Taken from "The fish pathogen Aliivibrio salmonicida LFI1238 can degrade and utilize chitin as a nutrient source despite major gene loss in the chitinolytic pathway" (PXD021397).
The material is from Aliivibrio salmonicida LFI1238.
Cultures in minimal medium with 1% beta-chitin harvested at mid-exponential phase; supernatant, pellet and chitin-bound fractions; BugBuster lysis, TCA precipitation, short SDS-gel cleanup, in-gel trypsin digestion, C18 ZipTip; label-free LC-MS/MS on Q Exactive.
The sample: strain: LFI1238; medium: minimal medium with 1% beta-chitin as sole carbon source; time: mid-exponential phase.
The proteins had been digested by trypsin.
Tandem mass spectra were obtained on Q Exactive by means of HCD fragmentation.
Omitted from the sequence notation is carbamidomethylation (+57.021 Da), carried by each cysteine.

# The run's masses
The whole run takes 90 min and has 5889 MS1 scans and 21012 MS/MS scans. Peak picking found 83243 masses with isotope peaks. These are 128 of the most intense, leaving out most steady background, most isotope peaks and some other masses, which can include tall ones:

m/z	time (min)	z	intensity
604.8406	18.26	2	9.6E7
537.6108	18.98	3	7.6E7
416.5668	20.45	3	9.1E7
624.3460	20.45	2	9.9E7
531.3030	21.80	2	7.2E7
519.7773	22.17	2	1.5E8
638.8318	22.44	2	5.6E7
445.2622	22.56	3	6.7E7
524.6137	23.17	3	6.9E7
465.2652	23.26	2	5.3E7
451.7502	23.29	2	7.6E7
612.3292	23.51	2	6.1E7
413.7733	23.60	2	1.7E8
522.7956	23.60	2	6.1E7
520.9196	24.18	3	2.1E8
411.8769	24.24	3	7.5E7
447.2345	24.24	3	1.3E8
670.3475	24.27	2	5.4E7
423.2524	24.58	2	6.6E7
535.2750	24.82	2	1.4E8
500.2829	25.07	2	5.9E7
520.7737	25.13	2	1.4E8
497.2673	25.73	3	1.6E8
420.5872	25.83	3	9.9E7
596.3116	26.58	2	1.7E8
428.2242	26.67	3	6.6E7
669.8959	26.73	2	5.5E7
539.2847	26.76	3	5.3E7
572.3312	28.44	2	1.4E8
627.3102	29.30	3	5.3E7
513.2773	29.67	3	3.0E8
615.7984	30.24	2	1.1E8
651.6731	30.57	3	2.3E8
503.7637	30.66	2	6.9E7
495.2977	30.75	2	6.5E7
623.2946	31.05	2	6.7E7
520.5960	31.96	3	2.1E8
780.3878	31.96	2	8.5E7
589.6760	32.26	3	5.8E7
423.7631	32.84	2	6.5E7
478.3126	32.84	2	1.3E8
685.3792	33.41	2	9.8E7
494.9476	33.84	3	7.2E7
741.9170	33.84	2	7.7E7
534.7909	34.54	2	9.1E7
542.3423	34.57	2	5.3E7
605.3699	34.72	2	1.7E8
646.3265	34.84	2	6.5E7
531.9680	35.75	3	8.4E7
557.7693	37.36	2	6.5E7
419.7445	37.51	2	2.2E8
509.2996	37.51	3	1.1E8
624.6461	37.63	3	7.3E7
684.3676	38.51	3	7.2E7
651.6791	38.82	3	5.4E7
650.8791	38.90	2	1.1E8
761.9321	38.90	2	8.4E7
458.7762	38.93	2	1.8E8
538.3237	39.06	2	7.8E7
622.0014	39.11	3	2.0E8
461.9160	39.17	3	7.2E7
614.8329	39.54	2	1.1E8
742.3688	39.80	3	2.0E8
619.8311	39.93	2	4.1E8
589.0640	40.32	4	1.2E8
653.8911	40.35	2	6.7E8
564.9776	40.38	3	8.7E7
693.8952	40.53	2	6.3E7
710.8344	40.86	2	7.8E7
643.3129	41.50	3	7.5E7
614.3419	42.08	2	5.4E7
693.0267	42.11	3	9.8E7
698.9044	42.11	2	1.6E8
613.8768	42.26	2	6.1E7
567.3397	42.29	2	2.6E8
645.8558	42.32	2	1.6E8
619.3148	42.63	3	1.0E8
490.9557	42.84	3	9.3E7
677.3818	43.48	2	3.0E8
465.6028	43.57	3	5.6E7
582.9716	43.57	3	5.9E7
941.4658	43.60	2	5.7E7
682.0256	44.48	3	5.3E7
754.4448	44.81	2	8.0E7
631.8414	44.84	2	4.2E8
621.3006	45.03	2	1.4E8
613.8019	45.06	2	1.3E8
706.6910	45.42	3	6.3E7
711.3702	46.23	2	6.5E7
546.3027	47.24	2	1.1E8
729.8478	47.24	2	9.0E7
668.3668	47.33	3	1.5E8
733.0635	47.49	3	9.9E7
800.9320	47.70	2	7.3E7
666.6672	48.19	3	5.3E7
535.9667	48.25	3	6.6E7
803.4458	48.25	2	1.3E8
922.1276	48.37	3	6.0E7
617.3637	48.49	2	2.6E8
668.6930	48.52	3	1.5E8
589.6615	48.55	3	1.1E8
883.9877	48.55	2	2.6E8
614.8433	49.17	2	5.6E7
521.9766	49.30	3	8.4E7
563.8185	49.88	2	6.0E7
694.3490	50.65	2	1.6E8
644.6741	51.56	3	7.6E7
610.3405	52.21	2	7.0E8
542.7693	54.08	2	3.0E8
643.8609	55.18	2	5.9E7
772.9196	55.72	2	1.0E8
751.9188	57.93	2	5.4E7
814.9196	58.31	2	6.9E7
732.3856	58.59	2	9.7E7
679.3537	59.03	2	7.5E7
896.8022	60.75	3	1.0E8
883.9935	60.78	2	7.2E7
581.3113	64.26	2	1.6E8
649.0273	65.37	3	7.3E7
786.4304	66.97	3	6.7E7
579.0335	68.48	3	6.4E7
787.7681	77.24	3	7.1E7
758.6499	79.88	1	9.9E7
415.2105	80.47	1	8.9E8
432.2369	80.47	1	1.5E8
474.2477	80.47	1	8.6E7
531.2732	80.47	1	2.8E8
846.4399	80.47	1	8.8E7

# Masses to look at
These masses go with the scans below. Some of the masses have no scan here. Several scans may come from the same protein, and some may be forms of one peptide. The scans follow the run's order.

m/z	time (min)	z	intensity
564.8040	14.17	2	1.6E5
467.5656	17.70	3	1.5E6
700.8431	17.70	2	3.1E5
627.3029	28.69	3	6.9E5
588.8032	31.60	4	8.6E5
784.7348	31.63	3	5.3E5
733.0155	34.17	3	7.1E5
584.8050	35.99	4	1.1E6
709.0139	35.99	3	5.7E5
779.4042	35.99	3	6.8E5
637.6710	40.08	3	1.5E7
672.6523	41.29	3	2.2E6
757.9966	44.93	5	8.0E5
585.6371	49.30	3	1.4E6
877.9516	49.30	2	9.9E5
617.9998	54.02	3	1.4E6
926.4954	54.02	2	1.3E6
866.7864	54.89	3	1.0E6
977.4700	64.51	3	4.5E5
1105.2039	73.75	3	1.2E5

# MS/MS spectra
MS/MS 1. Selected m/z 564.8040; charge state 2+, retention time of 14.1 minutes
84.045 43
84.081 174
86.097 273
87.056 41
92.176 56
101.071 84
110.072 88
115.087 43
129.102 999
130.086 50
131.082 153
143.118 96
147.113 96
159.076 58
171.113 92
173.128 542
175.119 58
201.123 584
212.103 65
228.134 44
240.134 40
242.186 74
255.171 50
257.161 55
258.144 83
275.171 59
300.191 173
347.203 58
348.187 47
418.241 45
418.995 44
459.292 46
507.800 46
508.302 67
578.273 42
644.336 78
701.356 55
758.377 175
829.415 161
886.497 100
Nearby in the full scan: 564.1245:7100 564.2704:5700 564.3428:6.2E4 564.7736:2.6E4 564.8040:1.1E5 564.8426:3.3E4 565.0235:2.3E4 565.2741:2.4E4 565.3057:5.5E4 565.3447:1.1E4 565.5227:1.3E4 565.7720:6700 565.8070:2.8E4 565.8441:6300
Ion assignments: y1 = 147.113, y3 = 348.187, y6 = 644.336, y7 = 701.356, y8 = 758.377, y9 = 829.415, b2 = 201.123, b3 = 300.191, y1-H2O = 129.102, y1-NH3 = 130.086, a2 = 173.128, internal-VA-CO = 143.118, internal-VA = 171.113, internal-GGP = 212.103, internal-VAG = 228.134, imm(Q-NH3) = 84.045, imm(K-NH3) = 84.081, imm(L/I) = 86.097, imm(N) = 87.056, imm(Q) = 101.071
Likeliest peptide: SLVAGGPAQNSK (99%)
Protein: Tail-specific protease (prc, B6ELC6)

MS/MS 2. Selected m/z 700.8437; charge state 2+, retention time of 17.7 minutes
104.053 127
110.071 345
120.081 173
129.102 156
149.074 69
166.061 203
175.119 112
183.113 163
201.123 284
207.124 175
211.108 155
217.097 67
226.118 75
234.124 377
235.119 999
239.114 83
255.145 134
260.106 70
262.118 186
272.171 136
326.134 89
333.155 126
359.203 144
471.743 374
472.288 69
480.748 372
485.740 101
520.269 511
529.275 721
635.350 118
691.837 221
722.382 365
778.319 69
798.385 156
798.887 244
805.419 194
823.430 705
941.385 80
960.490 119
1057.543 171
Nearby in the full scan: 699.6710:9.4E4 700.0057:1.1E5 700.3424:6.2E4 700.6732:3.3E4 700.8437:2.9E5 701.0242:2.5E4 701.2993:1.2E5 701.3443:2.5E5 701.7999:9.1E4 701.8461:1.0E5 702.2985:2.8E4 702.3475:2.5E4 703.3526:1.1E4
Ion assignments: y1 = 175.119, y2 = 272.171, y3 = 359.203, y4 = 472.288, y5 = 635.350, y6 = 722.382, y7 = 823.430, y8 = 960.490, y8 2+ = 480.748, y9 = 1057.543, y9 2+ = 529.275, y2-NH3 = 255.145, y7-H2O = 805.419, y8-H2O 2+ = 471.743, y9-H2O 2+ = 520.269, b2-H2O = 211.108, b3-H2O = 326.134, a2 = 201.123, precursor-H2O 2+ = 691.837, internal-PH-CO = 207.124, internal-PH = 235.119, internal-HT = 239.114, imm(H) = 110.071
Likeliest peptide: EVDPHTSYLSPR (99%)
Protein: Tail-specific protease (prc, B6ELC6)

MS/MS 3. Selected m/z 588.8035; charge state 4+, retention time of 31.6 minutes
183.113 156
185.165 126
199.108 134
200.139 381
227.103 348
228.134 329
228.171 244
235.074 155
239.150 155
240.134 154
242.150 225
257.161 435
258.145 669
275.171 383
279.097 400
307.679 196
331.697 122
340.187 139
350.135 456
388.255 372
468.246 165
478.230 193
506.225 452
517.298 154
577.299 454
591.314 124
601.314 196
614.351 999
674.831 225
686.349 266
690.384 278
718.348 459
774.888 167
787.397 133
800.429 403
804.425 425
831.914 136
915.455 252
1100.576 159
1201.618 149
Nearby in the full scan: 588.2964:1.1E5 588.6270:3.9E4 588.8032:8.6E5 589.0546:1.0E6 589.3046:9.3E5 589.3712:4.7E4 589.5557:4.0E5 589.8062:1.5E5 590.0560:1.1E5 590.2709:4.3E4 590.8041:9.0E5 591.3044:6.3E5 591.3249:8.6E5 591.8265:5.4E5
Ion assignments: y2 = 275.171, y3 = 388.255, y4 = 517.298, y5 = 614.351, y5 2+ = 307.679, y6 = 800.429, y7 = 915.455, y9 = 1100.576, y10 = 1201.618, y10 2+ = 601.314, y11 2+ = 674.831, y12 2+ = 718.348, y13 2+ = 774.888, y14 2+ = 831.914, b2 = 228.171, b5 = 577.299, b6 = 690.384, b7 = 804.425, y2-H2O = 257.161, y2-NH3 = 258.145, y12-CH4SO 2+ = 686.349, b7-NH3 = 787.397, internal-PE-CO = 199.108, internal-LN-CO = 200.139, internal-PE = 227.103, internal-LN = 228.134, internal-SM[+15.9949] = 235.074, internal-IQ = 242.150, internal-YD = 279.097, internal-PEI = 340.187, internal-YDA = 350.135, internal-PEIQ = 468.246, internal-KYDA = 478.230
Likeliest peptide: VKYDALNLSM[+15.9949]TGKDWPEIQK (99%)
Protein: Tail-specific protease (prc, B6ELC6)

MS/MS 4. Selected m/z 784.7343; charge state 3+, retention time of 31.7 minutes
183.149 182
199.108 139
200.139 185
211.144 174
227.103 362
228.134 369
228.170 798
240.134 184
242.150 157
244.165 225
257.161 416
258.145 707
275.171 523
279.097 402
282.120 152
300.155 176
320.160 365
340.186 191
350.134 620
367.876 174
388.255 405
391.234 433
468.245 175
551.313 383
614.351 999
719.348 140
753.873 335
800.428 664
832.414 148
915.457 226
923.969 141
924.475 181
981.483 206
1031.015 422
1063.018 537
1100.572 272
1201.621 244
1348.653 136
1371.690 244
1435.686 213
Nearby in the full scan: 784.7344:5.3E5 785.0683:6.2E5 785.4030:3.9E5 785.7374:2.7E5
Same neutral mass as scan 3, at another charge and at about the same time. Recurring here: scan 3's b2, y2, y3, y5, y6, y7, y9 and y10.
Ion assignments: y2 = 275.171, y3 = 388.255, y5 = 614.351, y6 = 800.428, y7 = 915.457, y9 = 1100.572, y10 = 1201.621, y11 = 1348.653, y12 = 1435.686, y16 2+ = 923.969, y17 2+ = 981.483, y18 2+ = 1063.018, b2 = 228.170, b3 = 391.234, y2-H2O = 257.161, y2-NH3 = 258.145, y12-CH4SO = 1371.690, y18-CH4SO 2+ = 1031.015, b2-NH3 = 211.144, internal-PE-CO = 199.108, internal-LN-CO = 200.139, internal-PE = 227.103, internal-LN = 228.134, internal-IQ = 242.150, internal-YD = 279.097, internal-DAL = 300.155, internal-PEI = 340.186, internal-YDA = 350.134, internal-PEIQ = 468.245, y16 2+ 13C = 924.475
Likeliest peptide: VKYDALNLSM[+15.9949]TGKDWPEIQK (99%)
Protein: Tail-specific protease (prc, B6ELC6)

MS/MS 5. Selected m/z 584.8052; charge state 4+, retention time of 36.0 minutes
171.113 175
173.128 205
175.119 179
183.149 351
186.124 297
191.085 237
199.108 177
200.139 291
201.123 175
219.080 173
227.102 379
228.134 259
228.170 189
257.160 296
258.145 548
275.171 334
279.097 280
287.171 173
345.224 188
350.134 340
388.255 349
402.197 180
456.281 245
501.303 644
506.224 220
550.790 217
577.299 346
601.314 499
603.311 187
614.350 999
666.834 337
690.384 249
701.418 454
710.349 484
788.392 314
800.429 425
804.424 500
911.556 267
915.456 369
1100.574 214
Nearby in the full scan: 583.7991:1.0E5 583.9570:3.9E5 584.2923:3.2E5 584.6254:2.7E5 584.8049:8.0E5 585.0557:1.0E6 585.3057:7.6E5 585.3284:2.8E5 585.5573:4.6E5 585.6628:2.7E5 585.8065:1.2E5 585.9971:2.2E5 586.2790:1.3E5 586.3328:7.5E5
Compared with scan 4, the neutral mass is about 15.99 Da lighter. Shared peaks include scan 4's b2, y2, y3, y5, y6, y7 and y9.
Ion assignments: y2 = 275.171, y3 = 388.255, y5 = 614.350, y6 = 800.429, y7 = 915.456, y9 = 1100.574, y9 2+ = 550.790, y10 2+ = 601.314, y11 2+ = 666.834, y12 2+ = 710.349, b2 = 228.170, b5 = 577.299, b6 = 690.384, b7 = 804.424, y2-H2O = 257.160, y2-NH3 = 258.145, internal-LS-CO = 173.128, internal-GK = 186.124, internal-SM-CO = 191.085, internal-PE-CO = 199.108, internal-LN-CO = 200.139, internal-LS = 201.123, internal-SM = 219.080, internal-PE = 227.102, internal-LN = 228.134, internal-YD = 279.097, internal-TGK = 287.171, internal-YDA = 350.134, internal-TGKD = 402.197
Likeliest peptide: VKYDALNLSMTGKDWPEIQK (99%)
Protein: Tail-specific protease (prc, B6ELC6)

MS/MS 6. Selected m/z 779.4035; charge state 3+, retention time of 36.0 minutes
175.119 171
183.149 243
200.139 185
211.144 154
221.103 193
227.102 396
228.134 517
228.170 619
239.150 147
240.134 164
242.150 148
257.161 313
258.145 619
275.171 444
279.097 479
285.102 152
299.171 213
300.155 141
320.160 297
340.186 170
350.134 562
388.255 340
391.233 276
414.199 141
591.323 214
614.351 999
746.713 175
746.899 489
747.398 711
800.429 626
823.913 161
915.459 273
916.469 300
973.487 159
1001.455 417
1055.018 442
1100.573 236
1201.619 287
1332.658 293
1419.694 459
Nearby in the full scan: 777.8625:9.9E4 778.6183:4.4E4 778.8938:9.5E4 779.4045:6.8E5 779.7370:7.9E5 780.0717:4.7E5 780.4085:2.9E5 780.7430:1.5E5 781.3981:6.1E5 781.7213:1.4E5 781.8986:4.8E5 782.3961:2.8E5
Same neutral mass as scan 5, in a different charge state and at about the same time. The peaks in common include that scan's b2, y2, y3, y5, y6, y7 and y9.
Ion assignments: y2 = 275.171, y3 = 388.255, y5 = 614.351, y6 = 800.429, y7 = 915.459, y9 = 1100.573, y10 = 1201.619, y11 = 1332.658, y12 = 1419.694, y14 2+ = 823.913, y17 2+ = 973.487, y18 2+ = 1055.018, b2 = 228.170, b3 = 391.233, y2-H2O = 257.161, y2-NH3 = 258.145, b2-NH3 = 211.144, internal-LN-CO = 200.139, internal-PE = 227.102, internal-LN = 228.134, internal-IQ = 242.150, internal-YD = 279.097, internal-ALN = 299.171, internal-DAL = 300.155, internal-PEI = 340.186, internal-YDA = 350.134, internal-DALN = 414.199, y7 13C = 916.469
Likeliest peptide: VKYDALNLSMTGKDWPEIQK (99%)
Protein: Tail-specific protease (prc, B6ELC6)

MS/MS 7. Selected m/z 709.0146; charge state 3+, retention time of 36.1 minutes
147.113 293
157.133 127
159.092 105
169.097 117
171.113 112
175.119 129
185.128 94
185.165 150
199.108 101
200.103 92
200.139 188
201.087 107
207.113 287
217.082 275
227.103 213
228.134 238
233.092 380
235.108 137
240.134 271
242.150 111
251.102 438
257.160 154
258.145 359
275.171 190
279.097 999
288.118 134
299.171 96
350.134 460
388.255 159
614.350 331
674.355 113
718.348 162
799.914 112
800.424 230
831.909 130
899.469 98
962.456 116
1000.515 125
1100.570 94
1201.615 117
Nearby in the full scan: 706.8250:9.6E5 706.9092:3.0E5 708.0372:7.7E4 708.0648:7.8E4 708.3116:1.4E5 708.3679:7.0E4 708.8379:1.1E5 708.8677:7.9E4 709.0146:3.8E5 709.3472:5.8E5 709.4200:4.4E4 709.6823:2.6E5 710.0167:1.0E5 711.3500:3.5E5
Compared with scan 4, the neutral mass is about 227.16 Da lighter. The peaks in common include that scan's y2, y3, y5, y6, y9 and y10.
Ion assignments: y1 = 147.113, y2 = 275.171, y3 = 388.255, y5 = 614.350, y6 = 800.424, y9 = 1100.570, y10 = 1201.615, y12 2+ = 718.348, y14 2+ = 831.909, b2 = 279.097, b3 = 350.134, y2-H2O = 257.160, y2-NH3 = 258.145, y14-CH4SO 2+ = 799.914, a2 = 251.102, internal-AL-CO = 157.133, internal-AL = 185.128, internal-PE-CO = 199.108, internal-LN-CO = 200.139, internal-PE = 227.103, internal-LN = 228.134, internal-IQ = 242.150, internal-ALN = 299.171, imm(W) = 159.092
Likeliest peptide: YDALNLSM[+15.9949]TGKDWPEIQK (99%)
Protein: Tail-specific protease (prc, B6ELC6)

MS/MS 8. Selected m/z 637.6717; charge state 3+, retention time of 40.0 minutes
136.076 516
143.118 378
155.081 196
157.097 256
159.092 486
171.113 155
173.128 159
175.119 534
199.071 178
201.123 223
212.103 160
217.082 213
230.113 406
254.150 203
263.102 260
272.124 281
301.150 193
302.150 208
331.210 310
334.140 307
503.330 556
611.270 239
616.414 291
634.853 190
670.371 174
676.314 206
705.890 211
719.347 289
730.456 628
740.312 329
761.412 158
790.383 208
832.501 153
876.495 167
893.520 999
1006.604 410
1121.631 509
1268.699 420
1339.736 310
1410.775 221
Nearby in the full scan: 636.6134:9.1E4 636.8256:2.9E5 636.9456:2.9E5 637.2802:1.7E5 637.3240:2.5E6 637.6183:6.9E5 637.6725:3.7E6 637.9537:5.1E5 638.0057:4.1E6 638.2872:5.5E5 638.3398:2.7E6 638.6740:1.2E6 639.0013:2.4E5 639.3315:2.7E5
Ion assignments: y1 = 175.119, y4 = 503.330, y5 = 616.414, y6 = 730.456, y7 = 893.520, y8 = 1006.604, y9 = 1121.631, y10 = 1268.699, y10 2+ = 634.853, y11 = 1339.736, y11 2+ = 670.371, y12 = 1410.775, y12 2+ = 705.890, b2 = 157.097, b3 = 272.124, y7-NH3 = 876.495, y13-NH3 2+ = 761.412, internal-LS-CO = 173.128, internal-DT-H2O = 199.071, internal-LS = 201.123, internal-TQ-H2O = 212.103, internal-DT = 217.082, internal-TQ = 230.113, internal-FD = 263.102, internal-TQA = 301.150, internal-AFD = 334.140, imm(Y) = 136.076
Likeliest peptide: VGDTQAAFDIYNLSLKR (99%)
Protein: Tail-specific protease (prc, B6ELC6)

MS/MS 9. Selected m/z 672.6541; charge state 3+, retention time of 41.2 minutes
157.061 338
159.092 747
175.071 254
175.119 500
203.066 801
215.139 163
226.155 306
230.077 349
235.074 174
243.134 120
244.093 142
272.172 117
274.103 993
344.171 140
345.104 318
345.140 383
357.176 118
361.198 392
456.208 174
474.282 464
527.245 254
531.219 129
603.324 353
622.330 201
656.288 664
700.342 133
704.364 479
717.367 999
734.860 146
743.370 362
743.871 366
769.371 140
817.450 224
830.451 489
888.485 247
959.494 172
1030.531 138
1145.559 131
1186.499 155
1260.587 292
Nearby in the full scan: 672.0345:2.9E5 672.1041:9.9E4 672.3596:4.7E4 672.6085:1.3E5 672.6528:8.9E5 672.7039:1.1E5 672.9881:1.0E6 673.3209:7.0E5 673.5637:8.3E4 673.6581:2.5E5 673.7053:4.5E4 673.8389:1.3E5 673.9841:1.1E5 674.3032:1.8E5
Ion assignments: y1 = 175.119, y2 = 361.198, y3 = 474.282, y4 = 603.324, y5 = 717.367, y6 = 830.451, y7 = 959.494, y8 = 1030.531, y9 = 1145.559, y10 = 1260.587, y12 2+ = 743.370, b2 = 203.066, b3 = 274.103, b4 = 345.140, b5 = 531.219, b11 = 1186.499, y2-NH3 = 344.171, y5-NH3 = 700.342, y12-NH3 2+ = 734.860, a2 = 175.071, internal-EL-CO = 215.139, internal-PK = 226.155, internal-EL = 243.134, internal-NE = 244.093, internal-ELN = 357.176, internal-PKDD = 456.208, internal-PKDDA = 527.245, internal-PKDDAE = 656.288, imm(W) = 159.092, y12 2+ 13C = 743.871
Likeliest peptide: SDAAWPKDDAELNELWR (99%)
Protein: Tail-specific protease (prc, B6ELC6)

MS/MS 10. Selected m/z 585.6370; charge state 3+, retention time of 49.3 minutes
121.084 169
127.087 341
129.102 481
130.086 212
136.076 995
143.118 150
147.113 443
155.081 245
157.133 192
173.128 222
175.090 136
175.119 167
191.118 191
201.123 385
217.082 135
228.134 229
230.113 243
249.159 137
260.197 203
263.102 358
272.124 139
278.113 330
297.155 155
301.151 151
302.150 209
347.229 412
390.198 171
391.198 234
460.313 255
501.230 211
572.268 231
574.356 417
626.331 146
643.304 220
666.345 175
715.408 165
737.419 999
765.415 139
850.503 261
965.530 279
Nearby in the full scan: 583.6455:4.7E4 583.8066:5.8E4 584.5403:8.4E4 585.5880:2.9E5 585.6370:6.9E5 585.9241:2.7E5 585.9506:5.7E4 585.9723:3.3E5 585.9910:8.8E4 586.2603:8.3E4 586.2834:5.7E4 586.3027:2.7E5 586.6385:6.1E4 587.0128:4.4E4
Compared with scan 8, the neutral mass is about 156.10 Da lighter. The peaks in common include scan 8's b3. Moved by the same mass: that scan's y4 to 347.229 (y3 here), y5 to 460.313 (y4 here), y6 to 574.356 (y5 here), y7 to 737.419 (y6 here), y8 to 850.503 (y7 here).
Ion assignments: y1 = 147.113, y2 = 260.197, y3 = 347.229, y4 = 460.313, y5 = 574.356, y6 = 737.419, y7 = 850.503, y8 = 965.530, b3 = 272.124, b5 = 501.230, b6 = 572.268, b7 = 643.304, y1-NH3 = 130.086, a2 = 129.102, internal-LS-CO = 173.128, internal-LS = 201.123, internal-DT = 217.082, internal-NL = 228.134, internal-TQ = 230.113, internal-FD = 263.102, internal-YN = 278.113, internal-TQA = 301.151, internal-IYN = 391.198, imm(Y) = 136.076
Likeliest peptide: VGDTQAAFDIYNLSLK (99%)
Protein: Tail-specific protease (prc, B6ELC6)

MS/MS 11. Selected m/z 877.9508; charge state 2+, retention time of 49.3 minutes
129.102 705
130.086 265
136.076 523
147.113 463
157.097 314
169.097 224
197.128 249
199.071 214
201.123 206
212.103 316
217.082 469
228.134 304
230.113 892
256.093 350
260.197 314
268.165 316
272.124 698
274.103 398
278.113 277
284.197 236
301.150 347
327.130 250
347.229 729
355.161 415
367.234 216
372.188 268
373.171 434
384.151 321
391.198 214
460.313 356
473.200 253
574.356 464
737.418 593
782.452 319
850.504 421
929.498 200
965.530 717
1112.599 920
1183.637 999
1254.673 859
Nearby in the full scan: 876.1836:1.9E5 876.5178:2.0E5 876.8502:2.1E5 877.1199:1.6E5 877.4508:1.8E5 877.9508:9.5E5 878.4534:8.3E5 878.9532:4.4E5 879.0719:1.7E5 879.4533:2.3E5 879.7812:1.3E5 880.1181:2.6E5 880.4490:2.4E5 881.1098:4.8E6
Same neutral mass as scan 10, at another charge and at about the same time. Shared peaks include that scan's y1, y2, y3, y4, y5, y6, y7 and y8.
Ion assignments: y1 = 147.113, y2 = 260.197, y3 = 347.229, y4 = 460.313, y5 = 574.356, y6 = 737.418, y7 = 850.504, y8 = 965.530, y9 = 1112.599, y10 = 1183.637, y11 = 1254.673, b2 = 157.097, b3 = 272.124, b4 = 373.171, y1-NH3 = 130.086, b4-H2O = 355.161, a2 = 129.102, internal-DT-H2O = 199.071, internal-LS = 201.123, internal-TQ-H2O = 212.103, internal-DT = 217.082, internal-NL = 228.134, internal-TQ = 230.113, internal-GDT-H2O = 256.093, internal-GDT = 274.103, internal-YN = 278.113, internal-TQA = 301.150, internal-TQAA = 372.188, internal-IYN = 391.198, imm(Y) = 136.076
Likeliest peptide: VGDTQAAFDIYNLSLK (99%)
Protein: Tail-specific protease (prc, B6ELC6)

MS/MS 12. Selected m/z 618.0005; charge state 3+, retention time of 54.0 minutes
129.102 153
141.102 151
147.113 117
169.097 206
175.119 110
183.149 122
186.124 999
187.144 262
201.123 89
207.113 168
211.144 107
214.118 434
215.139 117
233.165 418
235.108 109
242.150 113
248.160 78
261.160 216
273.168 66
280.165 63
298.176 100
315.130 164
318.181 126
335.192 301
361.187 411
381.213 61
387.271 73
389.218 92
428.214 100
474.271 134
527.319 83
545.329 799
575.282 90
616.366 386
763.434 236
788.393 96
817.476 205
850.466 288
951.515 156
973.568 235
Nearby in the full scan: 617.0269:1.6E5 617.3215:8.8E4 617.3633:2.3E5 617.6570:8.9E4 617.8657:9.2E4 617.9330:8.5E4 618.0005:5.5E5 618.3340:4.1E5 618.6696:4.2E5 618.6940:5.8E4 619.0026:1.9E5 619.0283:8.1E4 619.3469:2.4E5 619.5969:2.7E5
Ion assignments: y1 = 147.113, y2 = 248.160, y3 = 335.192, y5 = 545.329, y5 2+ = 273.168, y6 = 616.366, y7 = 763.434, y8 = 850.466, y9 = 951.515, b2 = 214.118, b3 = 361.187, b4 = 474.271, b7 = 788.393, y1-H2O = 129.102, y5-H2O = 527.319, a2 = 186.124, internal-AP-CO = 141.102, internal-AP = 169.097, internal-PL-CO = 183.149, internal-LT-CO = 187.144, internal-LS = 201.123, internal-SF-CO = 207.113, internal-PL = 211.144, internal-LT = 215.139, internal-FI-CO = 233.165, internal-SF = 235.108, internal-IQ = 242.150, internal-FI = 261.160, internal-PLS-H2O = 280.165, internal-PLS = 298.176, internal-QAD = 315.130, internal-FIQ = 389.218, internal-IQAD = 428.214
Likeliest peptide: NVFIQADLTSFAPLSTK (99%)
Protein: Tail-specific protease (prc, B6ELC6)

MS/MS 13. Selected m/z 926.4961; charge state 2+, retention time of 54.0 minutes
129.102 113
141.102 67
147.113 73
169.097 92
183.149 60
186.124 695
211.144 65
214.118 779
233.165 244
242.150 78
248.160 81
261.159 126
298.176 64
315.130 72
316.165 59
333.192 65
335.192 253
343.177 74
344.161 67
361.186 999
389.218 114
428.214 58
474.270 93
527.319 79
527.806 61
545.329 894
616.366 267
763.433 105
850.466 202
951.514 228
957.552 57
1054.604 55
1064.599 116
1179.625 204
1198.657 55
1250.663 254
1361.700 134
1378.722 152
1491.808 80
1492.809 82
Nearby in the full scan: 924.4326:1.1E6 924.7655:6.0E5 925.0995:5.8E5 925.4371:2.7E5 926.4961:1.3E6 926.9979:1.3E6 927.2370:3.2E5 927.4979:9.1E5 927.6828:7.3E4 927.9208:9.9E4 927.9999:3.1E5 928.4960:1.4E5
Same neutral mass as scan 12, in a different charge state and at about the same time. The peaks in common include scan 12's y1, y2, y3, y5, y6, y7, y8 and y9.
Ion assignments: y1 = 147.113, y2 = 248.160, y3 = 335.192, y5 = 545.329, y6 = 616.366, y7 = 763.433, y8 = 850.466, y9 = 951.514, y10 = 1064.599, y11 = 1179.625, y12 = 1250.663, y13 = 1378.722, y14 = 1491.808, b2 = 214.118, b3 = 361.186, b4 = 474.270, y1-H2O = 129.102, y5-H2O = 527.319, y13-NH3 = 1361.700, b3-H2O = 343.177, b3-NH3 = 344.161, a2 = 186.124, a3 = 333.192, internal-AP-CO = 141.102, internal-AP = 169.097, internal-PL-CO = 183.149, internal-PL = 211.144, internal-FI-CO = 233.165, internal-IQ = 242.150, internal-FI = 261.159, internal-PLS = 298.176, internal-QAD = 315.130, internal-FAP = 316.165, internal-FIQ = 389.218, internal-IQAD = 428.214, y14 13C = 1492.809
Likeliest peptide: NVFIQADLTSFAPLSTK (99%)
Protein: Tail-specific protease (prc, B6ELC6)

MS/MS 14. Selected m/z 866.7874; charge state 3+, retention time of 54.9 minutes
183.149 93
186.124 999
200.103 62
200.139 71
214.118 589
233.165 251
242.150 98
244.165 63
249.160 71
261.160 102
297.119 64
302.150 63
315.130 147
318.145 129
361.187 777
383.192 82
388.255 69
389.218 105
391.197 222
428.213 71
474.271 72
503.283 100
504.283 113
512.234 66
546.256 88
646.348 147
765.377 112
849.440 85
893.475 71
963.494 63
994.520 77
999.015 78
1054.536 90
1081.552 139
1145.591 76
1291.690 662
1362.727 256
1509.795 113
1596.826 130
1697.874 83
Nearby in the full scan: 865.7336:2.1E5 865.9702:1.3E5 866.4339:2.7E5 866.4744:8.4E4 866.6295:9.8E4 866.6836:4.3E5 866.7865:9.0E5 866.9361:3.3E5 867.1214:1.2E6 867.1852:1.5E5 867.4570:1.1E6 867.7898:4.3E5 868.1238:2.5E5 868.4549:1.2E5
Relative to scan 12, this peptide measures about 746.36 Da heavier. The peaks in common include scan 12's b2, b3 and b4. Shifted by that mass, divided by the ion's charge: scan 12's y1 to 893.475 (y7 here), y2 to 994.520 (y8 here), y3 to 1081.552 (y9 here), y5 to 1291.690 (y11 here), y5 2+ to 646.348 (y11 2+ here).
Ion assignments: y3 = 388.255, y4 = 503.283, y6 = 765.377, y6 2+ = 383.192, y7 = 893.475, y8 = 994.520, y9 = 1081.552, y11 = 1291.690, y11 2+ = 646.348, y12 = 1362.727, y13 = 1509.795, y14 = 1596.826, y15 = 1697.874, y15 2+ = 849.440, y17 2+ = 963.494, y18 2+ = 999.015, b2 = 214.118, b3 = 361.187, b4 = 474.271, y19-NH3 2+ = 1054.536, a2 = 186.124, internal-QA = 200.103, internal-FI-CO = 233.165, internal-IQ = 242.150, internal-FI = 261.160, internal-QAD = 315.130, internal-FIQ = 389.218, internal-KFD = 391.197, internal-IQAD = 428.213
Likeliest peptide: NVFIQADLTSFAPLSTKFDDQLK (99%)
Protein: Tail-specific protease (prc, B6ELC6)

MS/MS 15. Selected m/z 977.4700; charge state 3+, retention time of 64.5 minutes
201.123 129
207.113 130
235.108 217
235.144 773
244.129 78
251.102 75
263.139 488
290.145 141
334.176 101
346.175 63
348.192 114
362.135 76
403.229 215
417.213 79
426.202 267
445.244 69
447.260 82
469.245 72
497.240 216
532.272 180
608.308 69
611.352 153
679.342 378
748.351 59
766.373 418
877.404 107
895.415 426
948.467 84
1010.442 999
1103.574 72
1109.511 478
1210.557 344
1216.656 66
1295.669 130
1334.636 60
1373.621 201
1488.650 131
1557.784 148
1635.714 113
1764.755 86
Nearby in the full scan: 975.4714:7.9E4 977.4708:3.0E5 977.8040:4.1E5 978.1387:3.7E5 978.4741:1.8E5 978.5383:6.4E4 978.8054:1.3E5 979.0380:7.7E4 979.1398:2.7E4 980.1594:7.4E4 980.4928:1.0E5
Ion assignments: y2 = 290.145, y3 = 403.229, y4 = 532.272, y5 = 679.342, y6 = 766.373, y7 = 895.415, y8 = 1010.442, y9 = 1109.511, y10 = 1210.557, y11 = 1373.621, y12 = 1488.650, y13 = 1635.714, y14 = 1764.755, y22 2+ = 1334.636, b2 = 263.139, b3 = 426.202, b4 = 497.240, b13 = 1557.784, y7-H2O = 877.404, a2 = 235.144, a4 = 469.245, internal-LS = 201.123, internal-YA-CO = 207.113, internal-YA = 235.108, internal-DK = 244.129, internal-VYA = 334.176, internal-YAL = 348.192, internal-VYAL = 447.260
Likeliest peptide: YVYALSLLDKEFDYTVDESFELDR (99%)
Protein: Tail-specific protease (prc, B6ELC6)

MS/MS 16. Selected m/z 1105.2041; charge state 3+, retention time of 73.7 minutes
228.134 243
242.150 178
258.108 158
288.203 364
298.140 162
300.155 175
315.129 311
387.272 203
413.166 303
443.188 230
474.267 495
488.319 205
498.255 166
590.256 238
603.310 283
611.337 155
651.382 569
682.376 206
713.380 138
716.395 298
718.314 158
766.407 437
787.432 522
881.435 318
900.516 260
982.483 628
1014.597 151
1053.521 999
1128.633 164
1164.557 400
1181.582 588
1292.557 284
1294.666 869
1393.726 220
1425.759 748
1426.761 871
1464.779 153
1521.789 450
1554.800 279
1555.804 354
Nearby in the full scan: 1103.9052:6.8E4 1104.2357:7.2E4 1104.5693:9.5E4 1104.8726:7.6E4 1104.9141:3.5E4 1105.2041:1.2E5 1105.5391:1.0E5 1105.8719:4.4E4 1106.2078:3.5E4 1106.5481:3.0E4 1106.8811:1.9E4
Ion assignments: y2 = 288.203, y3 = 387.272, y4 = 488.319, y5 = 651.382, y6 = 766.407, y7 = 881.435, y8 = 982.483, y9 = 1053.521, y10 = 1181.582, y11 = 1294.666, y12 = 1393.726, y13 = 1464.779, y14 = 1521.789, b3 = 315.129, b4 = 443.188, b5 = 590.256, b6 = 718.314, b11 = 1292.557, y10-NH3 = 1164.557, internal-NL = 228.134, internal-LQ = 242.150, internal-EQ = 258.108, internal-LEG = 300.155
Likeliest peptide: NAEQFQSEMNLSLEGIGAVLQATDDYTVIR as its M+1 isotope (90%); or NAEQFQSEMN[+0.9840]LSLEGIGAVLQATDDYTVIR (5%)
Deamidation and a 13C precursor both add about 1 Da.
Protein: Tail-specific protease (prc, B6ELC6)

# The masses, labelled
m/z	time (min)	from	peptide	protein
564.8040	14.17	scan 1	SLVAGGPAQNSK	prc
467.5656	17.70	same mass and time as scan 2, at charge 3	EVDPHTSYLSPR	prc
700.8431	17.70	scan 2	EVDPHTSYLSPR	prc
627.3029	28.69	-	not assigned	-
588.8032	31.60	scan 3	VKYDALNLSM[+15.9949]TGKDWPEIQK	prc
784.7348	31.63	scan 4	VKYDALNLSM[+15.9949]TGKDWPEIQK	prc
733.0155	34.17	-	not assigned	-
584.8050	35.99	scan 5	VKYDALNLSMTGKDWPEIQK	prc
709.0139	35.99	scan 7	YDALNLSM[+15.9949]TGKDWPEIQK	prc
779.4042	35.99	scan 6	VKYDALNLSMTGKDWPEIQK	prc
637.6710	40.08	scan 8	VGDTQAAFDIYNLSLKR	prc
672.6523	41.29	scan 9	SDAAWPKDDAELNELWR	prc
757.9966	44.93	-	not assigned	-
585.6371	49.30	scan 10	VGDTQAAFDIYNLSLK	prc
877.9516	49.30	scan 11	VGDTQAAFDIYNLSLK	prc
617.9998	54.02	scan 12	NVFIQADLTSFAPLSTK	prc
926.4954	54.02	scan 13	NVFIQADLTSFAPLSTK	prc
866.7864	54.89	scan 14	NVFIQADLTSFAPLSTKFDDQLK	prc
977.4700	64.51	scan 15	YVYALSLLDKEFDYTVDESFELDR	prc
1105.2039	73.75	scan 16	NAEQFQSEMNLSLEGIGAVLQATDDYTVIR as its M+1 isotope	prc

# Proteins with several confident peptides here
- Scans 1, 2, 3, 4, 5, 6, 7, 8, 9, 10, 11, 12, 13, 14, 15 and 16: 11 peptides of Tail-specific protease (prc, B6ELC6). These scans cover residues 88-127, 132-172, 175-194 and 226-279 of its 672 residues.